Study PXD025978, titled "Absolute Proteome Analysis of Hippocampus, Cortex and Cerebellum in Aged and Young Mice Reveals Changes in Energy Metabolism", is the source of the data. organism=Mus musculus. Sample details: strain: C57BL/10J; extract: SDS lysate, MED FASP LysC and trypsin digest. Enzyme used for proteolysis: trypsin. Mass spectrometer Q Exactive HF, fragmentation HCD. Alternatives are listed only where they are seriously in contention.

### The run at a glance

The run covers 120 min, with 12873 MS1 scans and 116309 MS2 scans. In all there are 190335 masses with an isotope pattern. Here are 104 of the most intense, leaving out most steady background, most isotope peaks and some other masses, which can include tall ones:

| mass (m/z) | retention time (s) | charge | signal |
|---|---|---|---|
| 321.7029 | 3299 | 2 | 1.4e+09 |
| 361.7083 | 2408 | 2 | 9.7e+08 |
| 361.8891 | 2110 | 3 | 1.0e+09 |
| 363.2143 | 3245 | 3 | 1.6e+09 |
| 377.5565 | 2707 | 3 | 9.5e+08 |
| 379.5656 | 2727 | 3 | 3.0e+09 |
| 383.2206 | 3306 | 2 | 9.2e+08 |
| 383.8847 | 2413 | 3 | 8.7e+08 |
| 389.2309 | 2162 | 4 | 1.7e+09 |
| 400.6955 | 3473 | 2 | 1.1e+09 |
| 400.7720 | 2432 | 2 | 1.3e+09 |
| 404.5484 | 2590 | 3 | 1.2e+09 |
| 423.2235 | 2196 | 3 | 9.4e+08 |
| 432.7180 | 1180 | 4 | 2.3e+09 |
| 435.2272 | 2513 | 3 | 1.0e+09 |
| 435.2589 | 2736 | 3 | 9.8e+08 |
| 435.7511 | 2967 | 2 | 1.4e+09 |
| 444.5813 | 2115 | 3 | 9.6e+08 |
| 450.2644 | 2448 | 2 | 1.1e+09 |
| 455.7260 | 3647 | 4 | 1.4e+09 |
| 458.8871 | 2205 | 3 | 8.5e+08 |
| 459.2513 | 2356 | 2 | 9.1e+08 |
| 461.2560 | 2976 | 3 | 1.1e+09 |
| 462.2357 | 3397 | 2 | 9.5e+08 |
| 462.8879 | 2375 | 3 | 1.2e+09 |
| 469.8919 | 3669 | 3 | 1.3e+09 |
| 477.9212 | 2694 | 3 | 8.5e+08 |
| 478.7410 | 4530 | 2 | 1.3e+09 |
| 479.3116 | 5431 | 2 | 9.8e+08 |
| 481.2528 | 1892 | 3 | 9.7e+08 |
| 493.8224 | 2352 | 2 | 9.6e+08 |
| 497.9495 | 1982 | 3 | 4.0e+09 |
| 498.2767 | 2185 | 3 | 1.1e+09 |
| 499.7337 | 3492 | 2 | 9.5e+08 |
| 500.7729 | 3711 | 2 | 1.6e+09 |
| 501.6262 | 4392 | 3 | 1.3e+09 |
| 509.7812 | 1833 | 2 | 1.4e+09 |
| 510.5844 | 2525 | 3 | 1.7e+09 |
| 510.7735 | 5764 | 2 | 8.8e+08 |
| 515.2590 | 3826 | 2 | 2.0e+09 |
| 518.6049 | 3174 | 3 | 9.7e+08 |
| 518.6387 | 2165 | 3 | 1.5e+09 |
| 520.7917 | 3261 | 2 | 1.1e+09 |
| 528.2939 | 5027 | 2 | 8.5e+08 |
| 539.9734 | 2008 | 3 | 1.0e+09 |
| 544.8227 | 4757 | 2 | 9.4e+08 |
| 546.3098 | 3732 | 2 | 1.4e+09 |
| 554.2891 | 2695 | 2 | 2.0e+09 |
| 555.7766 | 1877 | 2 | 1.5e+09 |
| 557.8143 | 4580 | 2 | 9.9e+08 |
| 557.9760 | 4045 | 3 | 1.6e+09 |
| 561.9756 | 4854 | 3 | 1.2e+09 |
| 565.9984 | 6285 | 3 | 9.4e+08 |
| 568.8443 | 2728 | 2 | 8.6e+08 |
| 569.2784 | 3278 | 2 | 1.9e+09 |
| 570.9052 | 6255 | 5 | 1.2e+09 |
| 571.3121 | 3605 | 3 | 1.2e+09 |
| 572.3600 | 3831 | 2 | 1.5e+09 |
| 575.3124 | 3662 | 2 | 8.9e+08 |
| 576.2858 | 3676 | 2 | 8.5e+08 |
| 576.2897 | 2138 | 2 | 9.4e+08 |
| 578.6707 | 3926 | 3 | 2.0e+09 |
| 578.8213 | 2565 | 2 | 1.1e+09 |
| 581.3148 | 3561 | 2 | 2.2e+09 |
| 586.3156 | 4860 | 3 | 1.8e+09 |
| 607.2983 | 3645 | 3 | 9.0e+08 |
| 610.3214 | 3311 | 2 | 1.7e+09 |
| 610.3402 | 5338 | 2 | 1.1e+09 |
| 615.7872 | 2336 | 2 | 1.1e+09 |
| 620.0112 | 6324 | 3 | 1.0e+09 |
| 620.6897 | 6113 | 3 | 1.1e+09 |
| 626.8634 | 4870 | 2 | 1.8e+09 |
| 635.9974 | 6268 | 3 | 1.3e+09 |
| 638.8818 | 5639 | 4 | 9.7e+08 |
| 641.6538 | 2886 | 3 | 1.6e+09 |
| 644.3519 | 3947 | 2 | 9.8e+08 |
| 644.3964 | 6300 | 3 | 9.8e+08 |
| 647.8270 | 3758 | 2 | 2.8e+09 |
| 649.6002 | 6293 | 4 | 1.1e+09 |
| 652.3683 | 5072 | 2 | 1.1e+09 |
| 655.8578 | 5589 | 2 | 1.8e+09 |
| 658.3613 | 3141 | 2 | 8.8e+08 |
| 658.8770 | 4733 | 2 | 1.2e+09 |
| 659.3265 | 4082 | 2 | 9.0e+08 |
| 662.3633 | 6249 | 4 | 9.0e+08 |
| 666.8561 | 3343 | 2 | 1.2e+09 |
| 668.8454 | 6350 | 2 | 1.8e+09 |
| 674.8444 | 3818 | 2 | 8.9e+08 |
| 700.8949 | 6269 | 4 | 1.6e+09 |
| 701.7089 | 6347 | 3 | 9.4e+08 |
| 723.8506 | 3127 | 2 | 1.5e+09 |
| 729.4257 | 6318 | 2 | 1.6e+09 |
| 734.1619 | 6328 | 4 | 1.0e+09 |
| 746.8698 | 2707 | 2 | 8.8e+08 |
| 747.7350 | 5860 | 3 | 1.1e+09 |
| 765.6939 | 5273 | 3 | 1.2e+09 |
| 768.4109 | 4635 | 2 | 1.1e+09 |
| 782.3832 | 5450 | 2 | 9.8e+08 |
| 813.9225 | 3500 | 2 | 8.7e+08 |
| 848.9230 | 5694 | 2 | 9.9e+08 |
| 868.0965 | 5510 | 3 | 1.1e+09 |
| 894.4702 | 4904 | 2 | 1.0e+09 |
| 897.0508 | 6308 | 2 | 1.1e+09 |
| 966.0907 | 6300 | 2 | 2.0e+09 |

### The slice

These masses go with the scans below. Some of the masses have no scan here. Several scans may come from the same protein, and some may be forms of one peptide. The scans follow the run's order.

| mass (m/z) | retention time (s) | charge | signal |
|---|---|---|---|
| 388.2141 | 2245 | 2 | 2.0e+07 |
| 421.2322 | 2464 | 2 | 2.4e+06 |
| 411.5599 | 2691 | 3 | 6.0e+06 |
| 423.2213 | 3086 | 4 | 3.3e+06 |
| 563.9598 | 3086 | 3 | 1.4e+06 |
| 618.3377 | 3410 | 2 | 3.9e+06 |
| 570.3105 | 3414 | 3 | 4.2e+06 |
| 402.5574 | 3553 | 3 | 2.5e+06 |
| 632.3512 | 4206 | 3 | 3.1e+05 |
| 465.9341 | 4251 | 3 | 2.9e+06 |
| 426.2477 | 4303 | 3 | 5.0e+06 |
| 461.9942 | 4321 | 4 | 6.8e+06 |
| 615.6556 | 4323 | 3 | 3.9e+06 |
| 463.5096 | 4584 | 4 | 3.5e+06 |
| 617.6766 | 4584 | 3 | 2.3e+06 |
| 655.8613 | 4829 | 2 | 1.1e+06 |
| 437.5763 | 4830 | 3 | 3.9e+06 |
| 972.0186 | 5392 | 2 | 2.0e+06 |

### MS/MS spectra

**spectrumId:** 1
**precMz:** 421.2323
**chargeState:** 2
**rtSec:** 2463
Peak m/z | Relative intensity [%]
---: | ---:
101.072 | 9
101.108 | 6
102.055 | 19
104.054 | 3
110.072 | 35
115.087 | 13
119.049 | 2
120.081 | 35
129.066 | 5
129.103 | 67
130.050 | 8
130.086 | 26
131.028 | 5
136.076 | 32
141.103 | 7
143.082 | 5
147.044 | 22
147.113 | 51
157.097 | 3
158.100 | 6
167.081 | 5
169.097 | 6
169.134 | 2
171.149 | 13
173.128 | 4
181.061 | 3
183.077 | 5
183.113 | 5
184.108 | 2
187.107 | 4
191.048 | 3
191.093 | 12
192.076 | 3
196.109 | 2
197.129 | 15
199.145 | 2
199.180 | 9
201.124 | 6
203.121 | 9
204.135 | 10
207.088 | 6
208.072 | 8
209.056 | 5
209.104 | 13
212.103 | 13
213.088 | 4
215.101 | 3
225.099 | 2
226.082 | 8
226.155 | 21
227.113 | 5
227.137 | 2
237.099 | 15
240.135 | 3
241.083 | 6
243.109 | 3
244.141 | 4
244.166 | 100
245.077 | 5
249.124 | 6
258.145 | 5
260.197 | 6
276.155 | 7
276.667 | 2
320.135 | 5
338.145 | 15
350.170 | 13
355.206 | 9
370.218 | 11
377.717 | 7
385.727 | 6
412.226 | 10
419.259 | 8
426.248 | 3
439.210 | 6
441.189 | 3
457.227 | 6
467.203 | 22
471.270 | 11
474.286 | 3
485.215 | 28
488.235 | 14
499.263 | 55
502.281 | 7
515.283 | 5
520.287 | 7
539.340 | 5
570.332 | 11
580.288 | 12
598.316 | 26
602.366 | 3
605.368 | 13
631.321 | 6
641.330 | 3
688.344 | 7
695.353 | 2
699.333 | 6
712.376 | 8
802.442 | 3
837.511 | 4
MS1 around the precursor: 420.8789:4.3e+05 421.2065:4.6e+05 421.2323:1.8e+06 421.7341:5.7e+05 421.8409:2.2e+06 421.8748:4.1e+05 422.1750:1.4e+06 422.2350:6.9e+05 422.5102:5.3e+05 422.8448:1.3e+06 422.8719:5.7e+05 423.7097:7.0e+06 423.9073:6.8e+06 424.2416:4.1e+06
Annotated peaks: -
Call: unidentified

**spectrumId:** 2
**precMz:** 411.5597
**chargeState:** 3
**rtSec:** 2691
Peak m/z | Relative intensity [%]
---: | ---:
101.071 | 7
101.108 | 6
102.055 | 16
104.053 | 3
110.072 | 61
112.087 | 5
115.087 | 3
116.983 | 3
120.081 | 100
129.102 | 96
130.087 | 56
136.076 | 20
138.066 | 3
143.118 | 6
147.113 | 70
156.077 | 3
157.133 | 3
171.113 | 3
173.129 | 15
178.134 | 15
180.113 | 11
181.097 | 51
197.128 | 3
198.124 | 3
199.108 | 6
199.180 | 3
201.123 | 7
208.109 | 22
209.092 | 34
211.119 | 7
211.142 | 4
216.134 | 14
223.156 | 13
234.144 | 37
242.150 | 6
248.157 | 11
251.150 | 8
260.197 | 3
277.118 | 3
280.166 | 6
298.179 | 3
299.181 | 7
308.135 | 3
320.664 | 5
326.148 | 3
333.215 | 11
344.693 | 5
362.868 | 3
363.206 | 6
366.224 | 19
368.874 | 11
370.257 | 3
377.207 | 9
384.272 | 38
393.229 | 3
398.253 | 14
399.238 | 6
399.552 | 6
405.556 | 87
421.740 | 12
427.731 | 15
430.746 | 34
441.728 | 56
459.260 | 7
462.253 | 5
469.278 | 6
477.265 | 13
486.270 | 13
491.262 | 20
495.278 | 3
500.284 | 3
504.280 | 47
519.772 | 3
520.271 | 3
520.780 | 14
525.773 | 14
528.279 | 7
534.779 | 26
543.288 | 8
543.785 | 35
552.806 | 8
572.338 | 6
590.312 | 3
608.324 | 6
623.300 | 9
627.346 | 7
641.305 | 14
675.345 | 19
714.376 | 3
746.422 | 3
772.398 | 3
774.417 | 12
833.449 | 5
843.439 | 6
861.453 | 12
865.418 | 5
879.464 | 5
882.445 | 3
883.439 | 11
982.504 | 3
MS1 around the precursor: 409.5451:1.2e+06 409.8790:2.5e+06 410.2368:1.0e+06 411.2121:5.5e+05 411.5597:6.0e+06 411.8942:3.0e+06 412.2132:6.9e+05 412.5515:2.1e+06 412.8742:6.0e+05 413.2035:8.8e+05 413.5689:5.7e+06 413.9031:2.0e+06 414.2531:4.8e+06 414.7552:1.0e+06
Annotated peaks: [(147.113, "y(1) +K"), (234.144, "y(2) +S"), (333.215, "y(3) +V"), (462.253, "y(4) +E"), (366.224, "y(6)^2 +RL"), (430.746, "y(7)^2 +E"), (504.280, "y(8)^2 +F"), (552.806, "y(9)^2 +P"), (368.874, "y(9)^3"), (543.785, "b(9)^2"), (129.102, "y(1)-H2O"), (130.087, "y(1)-NH3"), (216.134, "y(2)-H2O"), (421.740, "y(7)-H2O^2"), (495.278, "y(8)-H2O^2"), (208.109, "b(2)-H2O"), (209.092, "b(2)-NH3"), (641.305, "b(5)-NH3"), (320.664, "b(5)-H2O^2"), (377.207, "b(6)-H2O^2"), (882.445, "b(7)-H2O"), (883.439, "b(7)-NH3"), (441.728, "b(7)-H2O^2"), (982.504, "b(8)-NH3"), (491.262, "b(8)-H2O^2"), (534.779, "b(9)-H2O^2"), (101.071, "a(1)"), (198.124, "a(2)"), (405.556, "prec-H2O^3"), (277.118, "FE internal"), (399.238, "ERL internal"), (528.279, "ERLE internal"), (772.398, "PFERLE internal"), (101.108, "immonium K"), (102.055, "immonium E"), (112.087, "immonium R-NH3"), (120.081, "immonium F")]
Call: QPFERLEVSK - 99%
Protein: Threonine--tRNA ligase 2, cytoplasmic (Tars3, Q8BLY2)

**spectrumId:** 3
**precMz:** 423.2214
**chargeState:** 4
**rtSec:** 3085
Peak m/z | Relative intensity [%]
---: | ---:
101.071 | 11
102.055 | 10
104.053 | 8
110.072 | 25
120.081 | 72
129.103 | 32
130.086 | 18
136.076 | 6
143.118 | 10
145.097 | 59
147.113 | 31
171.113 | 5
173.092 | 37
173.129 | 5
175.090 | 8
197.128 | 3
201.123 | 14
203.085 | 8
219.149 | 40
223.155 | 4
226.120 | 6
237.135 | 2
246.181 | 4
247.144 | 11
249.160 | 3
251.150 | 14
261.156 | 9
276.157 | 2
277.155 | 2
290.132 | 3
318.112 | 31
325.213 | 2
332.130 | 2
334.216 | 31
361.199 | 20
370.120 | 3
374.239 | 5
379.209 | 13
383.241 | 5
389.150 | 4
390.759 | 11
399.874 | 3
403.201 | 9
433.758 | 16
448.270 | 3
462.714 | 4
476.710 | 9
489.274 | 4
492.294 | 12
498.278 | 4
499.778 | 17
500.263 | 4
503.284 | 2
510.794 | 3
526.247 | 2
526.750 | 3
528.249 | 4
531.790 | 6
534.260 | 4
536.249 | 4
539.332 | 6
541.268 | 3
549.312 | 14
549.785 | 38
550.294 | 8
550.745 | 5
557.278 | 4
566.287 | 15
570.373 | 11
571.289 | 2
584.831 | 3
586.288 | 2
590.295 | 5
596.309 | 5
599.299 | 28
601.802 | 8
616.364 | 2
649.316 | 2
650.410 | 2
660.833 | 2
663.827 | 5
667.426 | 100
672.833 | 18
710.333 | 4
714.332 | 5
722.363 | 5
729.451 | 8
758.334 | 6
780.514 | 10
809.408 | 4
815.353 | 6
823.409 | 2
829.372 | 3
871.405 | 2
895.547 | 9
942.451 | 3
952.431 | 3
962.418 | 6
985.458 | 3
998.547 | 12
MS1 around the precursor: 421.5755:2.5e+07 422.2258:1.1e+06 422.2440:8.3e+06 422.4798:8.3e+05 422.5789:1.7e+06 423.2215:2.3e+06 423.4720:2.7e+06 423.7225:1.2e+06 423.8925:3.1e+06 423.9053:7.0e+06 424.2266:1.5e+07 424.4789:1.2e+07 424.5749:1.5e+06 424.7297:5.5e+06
Annotated peaks: [(147.113, "y(1) +K"), (246.181, "y(2) +V"), (383.241, "y(3) +H"), (599.299, "y(10)^2"), (672.833, "y(11)^2 +F"), (722.363, "y(12)^2 +V"), (247.144, "b(2) +VF"), (129.103, "y(1)-H2O"), (130.086, "y(1)-NH3"), (590.295, "y(10)-H2O^2"), (663.827, "y(11)-H2O^2"), (714.332, "b(12)-NH3^2"), (219.149, "a(2)"), (102.055, "immonium E"), (110.072, "immonium H"), (120.081, "immonium F")]
Call: VFVFPRESETDHVK - 90%
Protein: Serum amyloid P-component (Apcs, P12246)
Likely co-fragmented peptide: TAVCDIPPRGLK, charge 3, m/z 423.90; its peaks: b(2) 173.092, y(5) 570.373, y(6) 667.426, y(7) 780.514, y(9) 998.547

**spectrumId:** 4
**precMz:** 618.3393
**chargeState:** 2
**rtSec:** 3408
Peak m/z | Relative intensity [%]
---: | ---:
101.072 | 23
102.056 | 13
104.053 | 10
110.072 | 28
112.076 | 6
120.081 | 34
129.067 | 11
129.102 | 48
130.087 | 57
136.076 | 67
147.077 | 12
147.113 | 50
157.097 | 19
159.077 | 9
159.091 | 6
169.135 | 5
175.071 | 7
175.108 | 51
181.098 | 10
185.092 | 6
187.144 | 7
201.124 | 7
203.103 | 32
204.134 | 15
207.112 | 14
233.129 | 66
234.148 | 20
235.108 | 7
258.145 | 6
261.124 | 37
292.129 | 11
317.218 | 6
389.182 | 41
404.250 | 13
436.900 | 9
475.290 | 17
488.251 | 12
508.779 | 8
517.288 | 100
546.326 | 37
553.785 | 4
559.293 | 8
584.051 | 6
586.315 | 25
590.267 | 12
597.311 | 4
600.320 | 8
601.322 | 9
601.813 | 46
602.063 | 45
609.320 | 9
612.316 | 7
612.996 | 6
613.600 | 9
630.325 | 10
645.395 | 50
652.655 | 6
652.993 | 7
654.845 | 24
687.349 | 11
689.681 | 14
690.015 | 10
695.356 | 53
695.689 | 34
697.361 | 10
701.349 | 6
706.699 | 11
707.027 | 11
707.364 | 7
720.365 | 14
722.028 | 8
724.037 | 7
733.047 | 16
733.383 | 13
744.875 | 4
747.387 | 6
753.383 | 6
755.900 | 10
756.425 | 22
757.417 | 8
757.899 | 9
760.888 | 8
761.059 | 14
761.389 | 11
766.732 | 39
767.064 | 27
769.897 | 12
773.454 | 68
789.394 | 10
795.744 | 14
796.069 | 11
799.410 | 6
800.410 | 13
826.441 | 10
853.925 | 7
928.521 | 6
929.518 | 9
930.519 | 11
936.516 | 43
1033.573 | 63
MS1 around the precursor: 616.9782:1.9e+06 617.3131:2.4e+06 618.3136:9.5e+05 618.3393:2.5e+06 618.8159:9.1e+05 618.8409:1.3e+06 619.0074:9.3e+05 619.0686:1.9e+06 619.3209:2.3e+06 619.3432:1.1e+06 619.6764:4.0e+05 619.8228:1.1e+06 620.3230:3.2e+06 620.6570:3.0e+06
Annotated peaks: [(147.113, "y(1) +K"), (234.148, "y(2) +S"), (404.250, "y(4) +GI"), (475.290, "y(5) +A"), (546.326, "y(6) +A"), (645.395, "y(7) +V"), (773.454, "y(8) +Q"), (936.516, "y(9) +Y"), (1033.573, "y(10) +P"), (517.288, "y(10)^2"), (203.103, "b(2) +TT"), (761.389, "b(7)"), (129.102, "y(1)-H2O"), (130.087, "y(1)-NH3"), (756.425, "y(8)-NH3"), (508.779, "y(10)-NH3^2"), (559.293, "y(11)-NH3^2"), (185.092, "b(2)-H2O"), (175.108, "a(2)"), (258.145, "GIS internal"), (389.182, "PYQ internal"), (488.251, "PYQV internal"), (630.325, "PYQVAA internal"), (101.072, "immonium Q"), (136.076, "immonium Y")]
Call: TTPYQVAAGISK - 99%
Protein: Threonine--tRNA ligase 2, cytoplasmic (Tars3, Q8BLY2)

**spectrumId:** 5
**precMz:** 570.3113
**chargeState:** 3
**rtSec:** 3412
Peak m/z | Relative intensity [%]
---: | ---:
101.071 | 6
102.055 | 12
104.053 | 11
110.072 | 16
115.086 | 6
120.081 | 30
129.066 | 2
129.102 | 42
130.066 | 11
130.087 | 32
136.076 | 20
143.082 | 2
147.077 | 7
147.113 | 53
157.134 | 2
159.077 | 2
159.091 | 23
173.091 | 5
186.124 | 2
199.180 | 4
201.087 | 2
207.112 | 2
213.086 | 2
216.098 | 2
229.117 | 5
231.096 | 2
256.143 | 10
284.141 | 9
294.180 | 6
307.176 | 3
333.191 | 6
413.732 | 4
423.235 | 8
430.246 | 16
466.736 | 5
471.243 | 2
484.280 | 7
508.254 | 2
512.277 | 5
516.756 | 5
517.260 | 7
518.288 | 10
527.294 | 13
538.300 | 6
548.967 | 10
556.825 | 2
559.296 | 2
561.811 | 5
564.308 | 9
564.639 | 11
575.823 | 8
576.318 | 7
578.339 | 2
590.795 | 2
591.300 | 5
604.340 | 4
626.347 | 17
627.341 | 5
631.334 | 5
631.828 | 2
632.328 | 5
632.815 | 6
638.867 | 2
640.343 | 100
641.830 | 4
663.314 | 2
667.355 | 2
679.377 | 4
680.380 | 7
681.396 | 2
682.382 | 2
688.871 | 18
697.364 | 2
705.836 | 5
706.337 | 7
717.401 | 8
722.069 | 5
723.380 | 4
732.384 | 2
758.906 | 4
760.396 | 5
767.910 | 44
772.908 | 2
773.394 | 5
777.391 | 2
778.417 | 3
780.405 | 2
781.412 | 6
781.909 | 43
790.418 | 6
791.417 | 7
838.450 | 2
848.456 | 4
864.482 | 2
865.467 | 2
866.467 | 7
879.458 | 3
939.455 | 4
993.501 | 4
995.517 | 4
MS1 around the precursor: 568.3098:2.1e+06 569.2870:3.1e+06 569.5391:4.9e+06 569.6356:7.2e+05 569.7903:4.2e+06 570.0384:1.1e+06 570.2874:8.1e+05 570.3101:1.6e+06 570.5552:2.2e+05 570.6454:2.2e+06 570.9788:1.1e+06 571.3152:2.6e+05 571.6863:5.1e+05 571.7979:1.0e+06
Annotated peaks: [(147.113, "y(1) +K"), (333.191, "y(2) +W"), (430.246, "y(3) +P"), (559.296, "y(4) +E"), (484.280, "y(13)^3"), (413.732, "b(7)^2"), (527.294, "b(10)^2 +LGG"), (575.823, "b(11)^2 +P"), (640.343, "b(12)^2 +E"), (688.871, "b(13)^2 +P"), (781.909, "b(14)^2 +W"), (129.102, "y(1)-H2O"), (130.087, "y(1)-NH3"), (207.112, "y(3)-NH3^2"), (865.467, "y(8)-H2O"), (681.396, "y(12)-H2O^2"), (717.401, "y(13)-NH3^2"), (518.288, "b(10)-H2O^2"), (631.334, "b(12)-H2O^2"), (631.828, "b(12)-NH3^2"), (772.908, "b(14)-H2O^2"), (773.394, "b(14)-NH3^2"), (102.055, "a(1)"), (231.096, "a(2)"), (564.308, "prec-H2O^3"), (564.639, "prec-NH3^3"), (115.086, "AA-CO internal"), (143.082, "AA internal"), (173.091, "EA-CO internal"), (201.087, "EA internal"), (256.143, "PW-CO internal"), (284.141, "PW internal"), (159.091, "immonium W")]
Call: EEAARIRLGGPEPWK - 80% or other - 20%
Protein: Chloride channel protein 2 (Clcn2, Q9R0A1), if the peptide is right

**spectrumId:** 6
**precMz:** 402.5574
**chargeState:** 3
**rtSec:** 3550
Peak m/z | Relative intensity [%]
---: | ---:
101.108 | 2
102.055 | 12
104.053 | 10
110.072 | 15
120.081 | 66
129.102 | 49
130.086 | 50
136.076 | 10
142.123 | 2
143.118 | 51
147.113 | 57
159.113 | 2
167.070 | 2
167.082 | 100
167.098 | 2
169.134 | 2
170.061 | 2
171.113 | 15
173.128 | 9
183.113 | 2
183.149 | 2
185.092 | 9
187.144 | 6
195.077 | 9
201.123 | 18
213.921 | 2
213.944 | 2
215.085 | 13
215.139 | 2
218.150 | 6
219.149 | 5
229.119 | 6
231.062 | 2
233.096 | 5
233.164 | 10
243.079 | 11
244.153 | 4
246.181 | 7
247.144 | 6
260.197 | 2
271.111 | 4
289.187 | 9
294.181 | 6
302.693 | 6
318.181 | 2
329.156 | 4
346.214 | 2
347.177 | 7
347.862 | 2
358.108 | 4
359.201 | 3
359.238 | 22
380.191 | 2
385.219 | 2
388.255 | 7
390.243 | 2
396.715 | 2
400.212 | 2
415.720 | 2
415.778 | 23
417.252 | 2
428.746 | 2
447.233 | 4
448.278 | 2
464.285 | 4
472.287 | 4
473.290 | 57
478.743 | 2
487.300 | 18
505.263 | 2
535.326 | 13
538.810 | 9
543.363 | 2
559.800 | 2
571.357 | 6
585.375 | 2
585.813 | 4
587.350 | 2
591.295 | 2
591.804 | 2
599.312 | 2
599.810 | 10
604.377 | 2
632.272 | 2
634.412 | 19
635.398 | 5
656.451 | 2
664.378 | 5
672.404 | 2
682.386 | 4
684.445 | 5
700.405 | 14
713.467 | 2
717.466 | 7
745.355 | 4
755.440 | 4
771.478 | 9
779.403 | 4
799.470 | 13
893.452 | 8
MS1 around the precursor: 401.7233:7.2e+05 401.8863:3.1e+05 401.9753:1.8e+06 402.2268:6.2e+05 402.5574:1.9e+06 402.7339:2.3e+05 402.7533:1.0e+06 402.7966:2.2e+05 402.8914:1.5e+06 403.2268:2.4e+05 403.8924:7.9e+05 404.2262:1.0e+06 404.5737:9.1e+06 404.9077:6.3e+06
Annotated peaks: [(147.113, "y(1) +K"), (246.181, "y(2) +V"), (448.278, "y(4) +TT"), (604.377, "y(5) +R"), (302.693, "y(5)^2"), (717.466, "y(6) +L"), (359.238, "y(6)^2"), (415.778, "y(7)^2 +L"), (473.290, "y(8)^2 +D"), (538.810, "y(9)^2 +M"), (129.102, "y(1)-H2O"), (130.086, "y(1)-NH3"), (587.350, "y(5)-NH3"), (294.181, "y(5)-NH3^2"), (464.285, "y(8)-H2O^2"), (243.079, "b(2)-H2O"), (358.108, "b(3)-H2O"), (102.055, "a(1)"), (233.096, "a(2)"), (359.201, "RTT internal"), (472.287, "LRTT internal"), (101.108, "immonium K"), (104.053, "immonium M")]
Call: EMDLLRTTVK - 99%
Protein: Arf-GAP with GTPase, ANK repeat and PH domain-containing protein 2 (Agap2, Q3UHD9)

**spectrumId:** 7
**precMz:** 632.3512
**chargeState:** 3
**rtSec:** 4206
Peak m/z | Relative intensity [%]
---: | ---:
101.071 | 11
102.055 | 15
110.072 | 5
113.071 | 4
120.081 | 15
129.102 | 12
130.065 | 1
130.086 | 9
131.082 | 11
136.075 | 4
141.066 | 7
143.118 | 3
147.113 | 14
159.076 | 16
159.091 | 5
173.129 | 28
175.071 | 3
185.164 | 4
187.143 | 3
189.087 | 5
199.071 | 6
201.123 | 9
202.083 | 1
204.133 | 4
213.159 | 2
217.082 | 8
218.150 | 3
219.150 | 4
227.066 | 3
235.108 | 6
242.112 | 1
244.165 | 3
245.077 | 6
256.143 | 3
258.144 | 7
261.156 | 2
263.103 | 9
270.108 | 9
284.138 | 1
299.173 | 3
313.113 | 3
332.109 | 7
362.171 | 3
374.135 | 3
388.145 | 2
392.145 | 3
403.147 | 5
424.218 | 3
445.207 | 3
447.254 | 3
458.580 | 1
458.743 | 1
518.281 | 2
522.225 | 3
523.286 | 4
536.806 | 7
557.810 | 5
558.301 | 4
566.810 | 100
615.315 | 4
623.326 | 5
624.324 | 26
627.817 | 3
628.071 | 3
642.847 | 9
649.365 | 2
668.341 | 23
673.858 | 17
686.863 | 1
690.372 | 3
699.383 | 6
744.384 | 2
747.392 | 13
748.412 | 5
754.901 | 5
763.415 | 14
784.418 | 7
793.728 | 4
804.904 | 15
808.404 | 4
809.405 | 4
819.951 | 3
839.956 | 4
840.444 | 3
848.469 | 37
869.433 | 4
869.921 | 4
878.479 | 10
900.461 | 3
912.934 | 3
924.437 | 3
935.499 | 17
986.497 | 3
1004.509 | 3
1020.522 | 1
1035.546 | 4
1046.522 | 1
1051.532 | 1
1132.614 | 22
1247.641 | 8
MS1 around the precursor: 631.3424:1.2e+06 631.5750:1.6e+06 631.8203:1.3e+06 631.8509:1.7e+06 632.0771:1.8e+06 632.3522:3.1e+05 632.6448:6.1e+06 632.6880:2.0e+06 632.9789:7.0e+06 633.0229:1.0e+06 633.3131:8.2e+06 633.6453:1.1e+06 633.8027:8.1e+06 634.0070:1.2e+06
Annotated peaks: -
Call: not identified

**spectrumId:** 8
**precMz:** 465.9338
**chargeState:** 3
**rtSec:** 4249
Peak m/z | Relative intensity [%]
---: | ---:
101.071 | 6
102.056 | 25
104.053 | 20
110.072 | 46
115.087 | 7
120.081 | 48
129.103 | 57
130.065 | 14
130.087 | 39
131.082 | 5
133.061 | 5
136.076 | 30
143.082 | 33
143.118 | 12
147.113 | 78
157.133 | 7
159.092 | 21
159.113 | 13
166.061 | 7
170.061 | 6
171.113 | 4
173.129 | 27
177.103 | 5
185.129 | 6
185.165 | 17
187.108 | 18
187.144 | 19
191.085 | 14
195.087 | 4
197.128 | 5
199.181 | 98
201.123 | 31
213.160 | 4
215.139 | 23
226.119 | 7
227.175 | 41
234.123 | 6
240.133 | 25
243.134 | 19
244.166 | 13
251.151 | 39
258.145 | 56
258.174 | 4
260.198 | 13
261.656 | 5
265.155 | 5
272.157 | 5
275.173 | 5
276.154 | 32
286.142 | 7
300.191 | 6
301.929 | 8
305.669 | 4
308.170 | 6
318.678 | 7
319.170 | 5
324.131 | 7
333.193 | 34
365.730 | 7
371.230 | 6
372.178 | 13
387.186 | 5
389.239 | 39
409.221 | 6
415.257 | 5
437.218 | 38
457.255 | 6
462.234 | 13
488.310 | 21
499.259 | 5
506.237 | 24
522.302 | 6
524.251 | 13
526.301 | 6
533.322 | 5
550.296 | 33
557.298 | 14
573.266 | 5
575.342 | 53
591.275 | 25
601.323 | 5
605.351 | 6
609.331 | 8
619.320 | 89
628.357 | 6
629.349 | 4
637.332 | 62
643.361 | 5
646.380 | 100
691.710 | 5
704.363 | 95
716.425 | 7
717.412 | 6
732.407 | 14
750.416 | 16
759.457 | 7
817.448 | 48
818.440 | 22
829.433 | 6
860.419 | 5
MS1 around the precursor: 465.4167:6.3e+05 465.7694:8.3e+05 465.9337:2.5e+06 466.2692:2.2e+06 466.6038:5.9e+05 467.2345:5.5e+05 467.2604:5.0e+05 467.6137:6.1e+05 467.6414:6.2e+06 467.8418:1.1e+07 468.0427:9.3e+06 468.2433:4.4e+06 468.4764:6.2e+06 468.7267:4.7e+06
Annotated peaks: [(147.113, "y(1) +K"), (276.154, "y(2) +E"), (389.239, "y(3) +I"), (488.310, "y(4) +V"), (575.342, "y(5) +S"), (646.380, "y(6) +A"), (759.457, "y(7) +I"), (251.151, "b(2) +IH"), (308.170, "b(3) +G"), (437.218, "b(4) +E"), (550.296, "b(5) +I"), (637.332, "b(6) +S"), (319.170, "b(6)^2"), (750.416, "b(7) +I"), (129.103, "y(1)-H2O"), (130.087, "y(1)-NH3"), (258.145, "y(2)-H2O"), (371.230, "y(3)-H2O"), (628.357, "y(6)-H2O"), (629.349, "y(6)-NH3"), (619.320, "b(6)-H2O"), (732.407, "b(7)-H2O"), (409.221, "a(4)"), (522.302, "a(5)"), (300.191, "SVI internal"), (324.131, "HGE internal"), (387.186, "GEIS internal"), (102.056, "immonium E"), (110.072, "immonium H")]
Call: IHGEISIASVIEK - 99%
Protein: Threonine--tRNA ligase 2, cytoplasmic (Tars3, Q8BLY2)

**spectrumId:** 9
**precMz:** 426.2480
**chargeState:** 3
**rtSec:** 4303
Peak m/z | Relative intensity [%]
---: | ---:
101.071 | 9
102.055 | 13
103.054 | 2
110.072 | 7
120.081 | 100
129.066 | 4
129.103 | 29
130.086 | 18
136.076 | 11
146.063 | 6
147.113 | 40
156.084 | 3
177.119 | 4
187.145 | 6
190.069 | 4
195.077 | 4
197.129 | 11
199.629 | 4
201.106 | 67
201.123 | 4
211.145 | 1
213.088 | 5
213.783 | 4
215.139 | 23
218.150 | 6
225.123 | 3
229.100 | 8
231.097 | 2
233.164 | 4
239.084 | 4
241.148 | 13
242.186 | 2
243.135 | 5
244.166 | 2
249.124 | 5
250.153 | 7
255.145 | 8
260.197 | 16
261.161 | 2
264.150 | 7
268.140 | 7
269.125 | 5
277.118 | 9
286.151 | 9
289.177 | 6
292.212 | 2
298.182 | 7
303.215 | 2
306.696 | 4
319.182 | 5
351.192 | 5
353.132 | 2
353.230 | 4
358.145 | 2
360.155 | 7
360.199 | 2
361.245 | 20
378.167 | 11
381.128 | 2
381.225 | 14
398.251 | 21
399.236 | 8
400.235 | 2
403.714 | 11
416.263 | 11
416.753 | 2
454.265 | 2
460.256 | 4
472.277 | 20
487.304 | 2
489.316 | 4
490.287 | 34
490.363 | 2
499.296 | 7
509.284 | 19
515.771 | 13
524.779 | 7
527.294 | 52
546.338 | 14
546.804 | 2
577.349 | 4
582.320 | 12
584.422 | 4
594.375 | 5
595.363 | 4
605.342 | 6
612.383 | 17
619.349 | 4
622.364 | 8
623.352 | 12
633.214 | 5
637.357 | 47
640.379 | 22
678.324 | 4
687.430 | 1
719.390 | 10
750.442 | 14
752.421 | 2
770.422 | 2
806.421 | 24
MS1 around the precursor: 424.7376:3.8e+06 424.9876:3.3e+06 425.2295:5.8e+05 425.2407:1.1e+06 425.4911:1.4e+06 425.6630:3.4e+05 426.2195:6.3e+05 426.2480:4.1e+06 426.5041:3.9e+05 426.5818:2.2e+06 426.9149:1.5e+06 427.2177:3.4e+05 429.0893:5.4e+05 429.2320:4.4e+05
Annotated peaks: [(147.113, "y(1) +K"), (260.197, "y(2) +L"), (361.245, "y(3) +T"), (490.287, "y(4) +E"), (637.357, "y(5) +F"), (319.182, "y(5)^2"), (750.442, "y(6) +L"), (286.151, "b(2) +ER"), (399.236, "b(3) +L"), (527.294, "b(4) +Q"), (264.150, "b(4)^2"), (640.379, "b(5) +L"), (129.103, "y(1)-H2O"), (130.086, "y(1)-NH3"), (242.186, "y(2)-H2O"), (472.277, "y(4)-H2O"), (619.349, "y(5)-H2O"), (268.140, "b(2)-H2O"), (269.125, "b(2)-NH3"), (381.225, "b(3)-H2O"), (509.284, "b(4)-H2O"), (255.145, "b(4)-H2O^2"), (622.364, "b(5)-H2O"), (623.352, "b(5)-NH3"), (770.422, "b(6)-NH3"), (102.055, "a(1)"), (499.296, "a(4)"), (612.383, "a(5)"), (187.145, "TL-CO internal"), (197.129, "TL-H2O internal"), (213.088, "ET-H2O internal"), (215.139, "TL internal"), (231.097, "ET internal"), (233.164, "LF-CO internal"), (249.124, "FE-CO internal"), (261.161, "LF internal"), (277.118, "FE internal"), (360.155, "FET-H2O internal"), (378.167, "FET internal"), (398.251, "RLQ internal"), (101.071, "immonium Q"), (120.081, "immonium F")]
Call: ERLQLFETLK - 99%
Protein: Threonine--tRNA ligase 2, cytoplasmic (Tars3, Q8BLY2)

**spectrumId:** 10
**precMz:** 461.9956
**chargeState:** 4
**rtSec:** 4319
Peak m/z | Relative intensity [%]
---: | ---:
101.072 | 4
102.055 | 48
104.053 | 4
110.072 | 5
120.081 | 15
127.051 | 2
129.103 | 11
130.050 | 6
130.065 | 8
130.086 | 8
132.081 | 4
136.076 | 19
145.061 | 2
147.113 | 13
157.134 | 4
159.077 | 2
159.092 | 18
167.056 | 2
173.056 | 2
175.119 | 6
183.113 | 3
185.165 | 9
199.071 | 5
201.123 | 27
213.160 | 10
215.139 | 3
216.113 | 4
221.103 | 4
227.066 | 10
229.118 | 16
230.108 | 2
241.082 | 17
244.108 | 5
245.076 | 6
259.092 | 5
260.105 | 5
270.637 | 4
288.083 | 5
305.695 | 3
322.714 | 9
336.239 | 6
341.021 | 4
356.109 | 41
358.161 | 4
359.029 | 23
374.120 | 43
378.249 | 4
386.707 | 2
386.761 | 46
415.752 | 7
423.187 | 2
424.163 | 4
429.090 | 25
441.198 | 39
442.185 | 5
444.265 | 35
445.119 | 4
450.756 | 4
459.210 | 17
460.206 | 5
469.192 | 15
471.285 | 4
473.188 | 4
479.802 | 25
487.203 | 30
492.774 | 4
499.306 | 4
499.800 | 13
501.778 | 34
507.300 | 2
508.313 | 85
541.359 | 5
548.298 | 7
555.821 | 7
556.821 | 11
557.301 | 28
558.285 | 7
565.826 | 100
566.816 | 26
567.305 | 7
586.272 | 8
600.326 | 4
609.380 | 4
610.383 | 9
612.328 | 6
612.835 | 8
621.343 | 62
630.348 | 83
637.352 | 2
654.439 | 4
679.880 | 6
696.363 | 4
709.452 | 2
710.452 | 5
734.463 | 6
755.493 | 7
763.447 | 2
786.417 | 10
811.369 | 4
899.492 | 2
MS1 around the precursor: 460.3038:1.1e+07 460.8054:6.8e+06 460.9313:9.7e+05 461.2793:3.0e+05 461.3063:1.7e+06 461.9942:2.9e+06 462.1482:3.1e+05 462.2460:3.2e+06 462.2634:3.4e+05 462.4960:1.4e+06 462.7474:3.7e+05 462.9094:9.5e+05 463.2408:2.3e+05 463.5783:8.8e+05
Annotated peaks: [(147.113, "y(1) +K"), (336.239, "y(5)^2"), (386.761, "y(6)^2 +T"), (479.802, "y(7)^2 +W"), (508.313, "y(8)^2 +G"), (565.826, "y(9)^2 +D"), (630.348, "y(10)^2 +E"), (679.880, "y(11)^2 +V"), (259.092, "b(2) +EE"), (374.120, "b(3) +D"), (487.203, "b(4) +I"), (586.272, "b(5) +V"), (129.103, "y(1)-H2O"), (130.086, "y(1)-NH3"), (541.359, "y(4)-NH3"), (654.439, "y(5)-NH3"), (755.493, "y(6)-NH3"), (378.249, "y(6)-NH3^2"), (471.285, "y(7)-NH3^2"), (499.306, "y(8)-H2O^2"), (499.800, "y(8)-NH3^2"), (556.821, "y(9)-H2O^2"), (621.343, "y(10)-H2O^2"), (241.082, "b(2)-H2O"), (356.109, "b(3)-H2O"), (469.192, "b(4)-H2O"), (102.055, "a(1)"), (459.210, "a(4)"), (145.061, "DG-CO internal"), (173.056, "DG internal"), (185.165, "IV-CO internal"), (201.123, "DI-CO internal"), (213.160, "IV internal"), (215.139, "TI internal"), (216.113, "GW-CO internal"), (227.066, "ED-H2O internal"), (229.118, "DI internal"), (244.108, "GW internal"), (245.076, "ED internal"), (358.161, "EDI internal"), (159.092, "immonium W")]
Call: EEDIVEDGWTIVRRK - 99%
Protein: Pre-rRNA-processing protein TSR2 homolog (Tsr2, Q8C8T8)

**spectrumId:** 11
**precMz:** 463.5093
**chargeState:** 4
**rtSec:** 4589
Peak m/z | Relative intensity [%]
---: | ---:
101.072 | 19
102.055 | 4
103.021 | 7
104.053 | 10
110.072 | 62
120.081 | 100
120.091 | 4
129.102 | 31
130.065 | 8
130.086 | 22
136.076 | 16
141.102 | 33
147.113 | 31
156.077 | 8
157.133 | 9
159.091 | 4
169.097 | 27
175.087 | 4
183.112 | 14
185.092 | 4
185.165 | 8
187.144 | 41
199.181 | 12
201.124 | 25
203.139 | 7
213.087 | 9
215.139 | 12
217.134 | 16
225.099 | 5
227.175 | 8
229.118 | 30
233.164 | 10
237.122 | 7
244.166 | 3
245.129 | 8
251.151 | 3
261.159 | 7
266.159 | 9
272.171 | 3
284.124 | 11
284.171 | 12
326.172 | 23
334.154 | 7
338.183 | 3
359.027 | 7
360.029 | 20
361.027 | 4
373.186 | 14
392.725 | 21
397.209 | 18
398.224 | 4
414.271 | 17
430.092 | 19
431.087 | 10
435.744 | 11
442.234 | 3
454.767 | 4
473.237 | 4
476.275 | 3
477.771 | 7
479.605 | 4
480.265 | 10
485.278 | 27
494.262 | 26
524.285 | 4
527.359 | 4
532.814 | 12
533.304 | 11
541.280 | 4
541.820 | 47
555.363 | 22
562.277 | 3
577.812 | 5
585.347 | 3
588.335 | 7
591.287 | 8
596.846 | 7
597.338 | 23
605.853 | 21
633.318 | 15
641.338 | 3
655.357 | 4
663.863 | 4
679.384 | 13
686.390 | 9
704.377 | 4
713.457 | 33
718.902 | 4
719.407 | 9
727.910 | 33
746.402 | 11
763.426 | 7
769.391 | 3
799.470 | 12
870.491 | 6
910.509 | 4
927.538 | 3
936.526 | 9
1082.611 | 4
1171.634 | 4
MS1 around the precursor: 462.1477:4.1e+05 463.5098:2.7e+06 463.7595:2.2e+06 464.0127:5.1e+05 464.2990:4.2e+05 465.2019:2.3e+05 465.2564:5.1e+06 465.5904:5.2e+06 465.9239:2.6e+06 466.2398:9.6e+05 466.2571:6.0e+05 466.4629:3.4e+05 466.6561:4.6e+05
Annotated peaks: [(147.113, "y(1) +K"), (284.171, "y(2) +H"), (870.491, "y(7)"), (435.744, "y(7)^2"), (485.278, "y(8)^2 +V"), (541.820, "y(9)^2 +L"), (605.853, "y(10)^2 +Q"), (679.384, "y(11)^2 +F"), (727.910, "y(12)^2 +P"), (763.426, "y(13)^2 +A"), (229.118, "b(2) +ID"), (326.172, "b(3) +P"), (397.209, "b(4) +A"), (494.262, "b(5) +P"), (641.338, "b(6) +F"), (769.391, "b(7) +Q"), (129.102, "y(1)-H2O"), (130.086, "y(1)-NH3"), (266.159, "y(2)-H2O"), (476.275, "y(8)-H2O^2"), (532.814, "y(9)-H2O^2"), (533.304, "y(9)-NH3^2"), (596.846, "y(10)-H2O^2"), (597.338, "y(10)-NH3^2"), (718.902, "y(12)-H2O^2"), (719.407, "y(12)-NH3^2"), (201.124, "a(2)"), (141.102, "PA-CO internal"), (169.097, "PA internal"), (185.092, "DP-CO internal"), (213.087, "DP internal"), (217.134, "PF-CO internal"), (245.129, "PF internal"), (251.151, "LH internal"), (284.124, "DPA internal"), (338.183, "SLH internal"), (373.186, "PFQ internal"), (541.280, "PAPFQ internal"), (101.072, "immonium Q"), (102.055, "immonium E"), (110.072, "immonium H"), (120.081, "immonium F")]
Call: IDPAPFQLVERTSLHK - 99%
Protein: Chloride channel protein 2 (Clcn2, Q9R0A1)

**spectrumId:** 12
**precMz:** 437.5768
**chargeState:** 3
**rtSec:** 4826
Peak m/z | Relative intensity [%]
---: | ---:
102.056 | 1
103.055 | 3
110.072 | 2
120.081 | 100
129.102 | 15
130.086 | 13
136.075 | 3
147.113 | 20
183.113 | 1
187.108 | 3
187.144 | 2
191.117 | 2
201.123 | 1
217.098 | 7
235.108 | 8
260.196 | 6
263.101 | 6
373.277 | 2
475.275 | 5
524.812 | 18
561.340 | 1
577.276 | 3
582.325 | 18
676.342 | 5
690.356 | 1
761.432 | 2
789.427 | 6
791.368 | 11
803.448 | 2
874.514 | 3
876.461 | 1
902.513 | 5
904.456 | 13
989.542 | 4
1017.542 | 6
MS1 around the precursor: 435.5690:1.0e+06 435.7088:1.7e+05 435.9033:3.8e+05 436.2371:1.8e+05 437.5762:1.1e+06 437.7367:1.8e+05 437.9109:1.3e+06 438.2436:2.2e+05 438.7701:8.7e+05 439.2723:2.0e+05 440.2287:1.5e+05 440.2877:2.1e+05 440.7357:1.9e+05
Annotated peaks: [(147.113, "y(1) +K"), (260.196, "y(2) +L"), (373.277, "y(3) +L"), (187.144, "y(3)^2"), (475.275, "y(8)^2"), (524.812, "y(9)^2 +V"), (582.325, "y(10)^2 +D"), (263.101, "b(2) +FD"), (129.102, "y(1)-H2O"), (130.086, "y(1)-NH3"), (874.514, "y(7)-H2O"), (235.108, "a(2)"), (102.056, "immonium E"), (120.081, "immonium F"), (136.075, "immonium Y")]
Call: FDVGRAYELLK - 99%
Protein: Retinaldehyde-binding protein 1 (Rlbp1, Q9Z275)

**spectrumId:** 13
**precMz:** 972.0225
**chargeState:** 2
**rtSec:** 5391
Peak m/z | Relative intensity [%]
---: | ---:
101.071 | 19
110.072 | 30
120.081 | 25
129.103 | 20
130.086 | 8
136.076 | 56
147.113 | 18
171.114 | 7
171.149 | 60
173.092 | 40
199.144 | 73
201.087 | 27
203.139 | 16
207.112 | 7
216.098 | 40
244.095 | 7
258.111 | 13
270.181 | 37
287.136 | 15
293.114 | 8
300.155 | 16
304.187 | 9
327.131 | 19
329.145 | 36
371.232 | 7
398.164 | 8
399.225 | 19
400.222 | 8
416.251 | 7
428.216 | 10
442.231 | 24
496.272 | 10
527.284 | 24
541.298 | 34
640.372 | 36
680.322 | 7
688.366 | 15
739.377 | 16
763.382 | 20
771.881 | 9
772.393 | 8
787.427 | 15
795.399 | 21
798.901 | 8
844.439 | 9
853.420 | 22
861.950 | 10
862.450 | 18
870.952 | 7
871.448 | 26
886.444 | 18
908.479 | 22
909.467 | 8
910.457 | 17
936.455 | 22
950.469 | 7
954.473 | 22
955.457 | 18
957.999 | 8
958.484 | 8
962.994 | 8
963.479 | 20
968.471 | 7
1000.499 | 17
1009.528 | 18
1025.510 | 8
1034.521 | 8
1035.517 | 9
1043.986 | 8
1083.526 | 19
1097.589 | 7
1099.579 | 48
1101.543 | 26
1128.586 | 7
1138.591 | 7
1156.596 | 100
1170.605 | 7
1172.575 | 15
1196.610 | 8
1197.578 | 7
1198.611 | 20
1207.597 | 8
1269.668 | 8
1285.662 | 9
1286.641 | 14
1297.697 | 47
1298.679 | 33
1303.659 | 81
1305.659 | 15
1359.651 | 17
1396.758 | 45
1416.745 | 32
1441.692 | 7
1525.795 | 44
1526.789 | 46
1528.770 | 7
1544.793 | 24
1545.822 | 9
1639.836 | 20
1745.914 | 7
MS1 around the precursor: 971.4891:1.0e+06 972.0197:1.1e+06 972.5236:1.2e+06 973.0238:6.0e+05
Annotated peaks: [(203.139, "y(2) +AL"), (304.187, "y(3) +T"), (1099.579, "y(10)"), (1156.596, "y(11) +G"), (1303.659, "y(12) +F"), (1416.745, "y(13) +L"), (1544.793, "y(14) +Q"), (199.144, "b(2) +VV"), (270.181, "b(3) +A"), (399.225, "b(4) +E"), (527.284, "b(5) +Q"), (640.372, "b(6) +L"), (787.427, "b(7) +F"), (1097.589, "b(10) +GPR"), (1297.697, "b(12) +AE"), (1396.758, "b(13) +V"), (1525.795, "b(14) +E"), (1639.836, "b(15) +N"), (870.952, "b(16)^2 +T"), (400.222, "y(4)-H2O"), (1138.591, "y(11)-H2O"), (1285.662, "y(12)-H2O"), (1286.641, "y(12)-NH3"), (1526.789, "y(14)-H2O"), (861.950, "b(16)-H2O^2"), (862.450, "b(16)-NH3^2"), (171.149, "a(2)"), (371.232, "a(4)"), (962.994, "prec-H2O^2"), (171.114, "VA internal"), (173.092, "TA internal"), (201.087, "AE internal"), (216.098, "NT internal"), (244.095, "EN internal"), (287.136, "NTA internal"), (300.155, "VAE internal"), (329.145, "AEQ internal"), (428.216, "VAEQ internal"), (442.231, "AEQL internal"), (101.071, "immonium Q"), (120.081, "immonium F")]
Call: VVAEQLFGPRAEVENTAL - 90%
Protein: Retinaldehyde-binding protein 1 (Rlbp1, Q9Z275)

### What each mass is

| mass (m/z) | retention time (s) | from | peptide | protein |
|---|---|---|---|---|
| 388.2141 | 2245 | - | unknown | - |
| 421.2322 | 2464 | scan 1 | unknown | - |
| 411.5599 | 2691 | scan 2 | QPFERLEVSK | Tars3 |
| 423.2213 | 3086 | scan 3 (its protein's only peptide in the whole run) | VFVFPRESETDHVK | Apcs (rests on one peptide) |
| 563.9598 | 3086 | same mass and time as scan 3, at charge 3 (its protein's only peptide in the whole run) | VFVFPRESETDHVK | Apcs (rests on one peptide) |
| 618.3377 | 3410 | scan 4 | TTPYQVAAGISK | Tars3 |
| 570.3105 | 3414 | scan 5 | EEAARIRLGGPEPWK (uncertain) | Clcn2, if the peptide is right |
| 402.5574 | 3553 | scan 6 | EMDLLRTTVK | Agap2 |
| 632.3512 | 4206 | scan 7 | unknown | - |
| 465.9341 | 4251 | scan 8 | IHGEISIASVIEK | Tars3 |
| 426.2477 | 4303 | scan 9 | ERLQLFETLK | Tars3 |
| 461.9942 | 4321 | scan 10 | EEDIVEDGWTIVRRK | Tsr2 |
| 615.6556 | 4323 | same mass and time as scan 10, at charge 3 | EEDIVEDGWTIVRRK | Tsr2 |
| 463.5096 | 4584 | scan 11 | IDPAPFQLVERTSLHK | Clcn2 |
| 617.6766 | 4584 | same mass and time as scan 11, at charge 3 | IDPAPFQLVERTSLHK | Clcn2 |
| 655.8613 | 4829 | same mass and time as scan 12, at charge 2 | FDVGRAYELLK | Rlbp1 |
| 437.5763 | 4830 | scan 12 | FDVGRAYELLK | Rlbp1 |
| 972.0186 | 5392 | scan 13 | VVAEQLFGPRAEVENTAL | Rlbp1 |

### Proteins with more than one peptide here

- Scans 2, 4, 8 and 9: 4 peptides of Threonine--tRNA ligase 2, cytoplasmic (Tars3, Q8BLY2). These scans cover residues 122-131, 167-178, 281-290 and 762-774 of its 790 residues.
- Scans 12 and 13: 2 peptides of Retinaldehyde-binding protein 1 (Rlbp1, Q9Z275). These scans cover residues 105-115 and 300-317 of its 317 residues.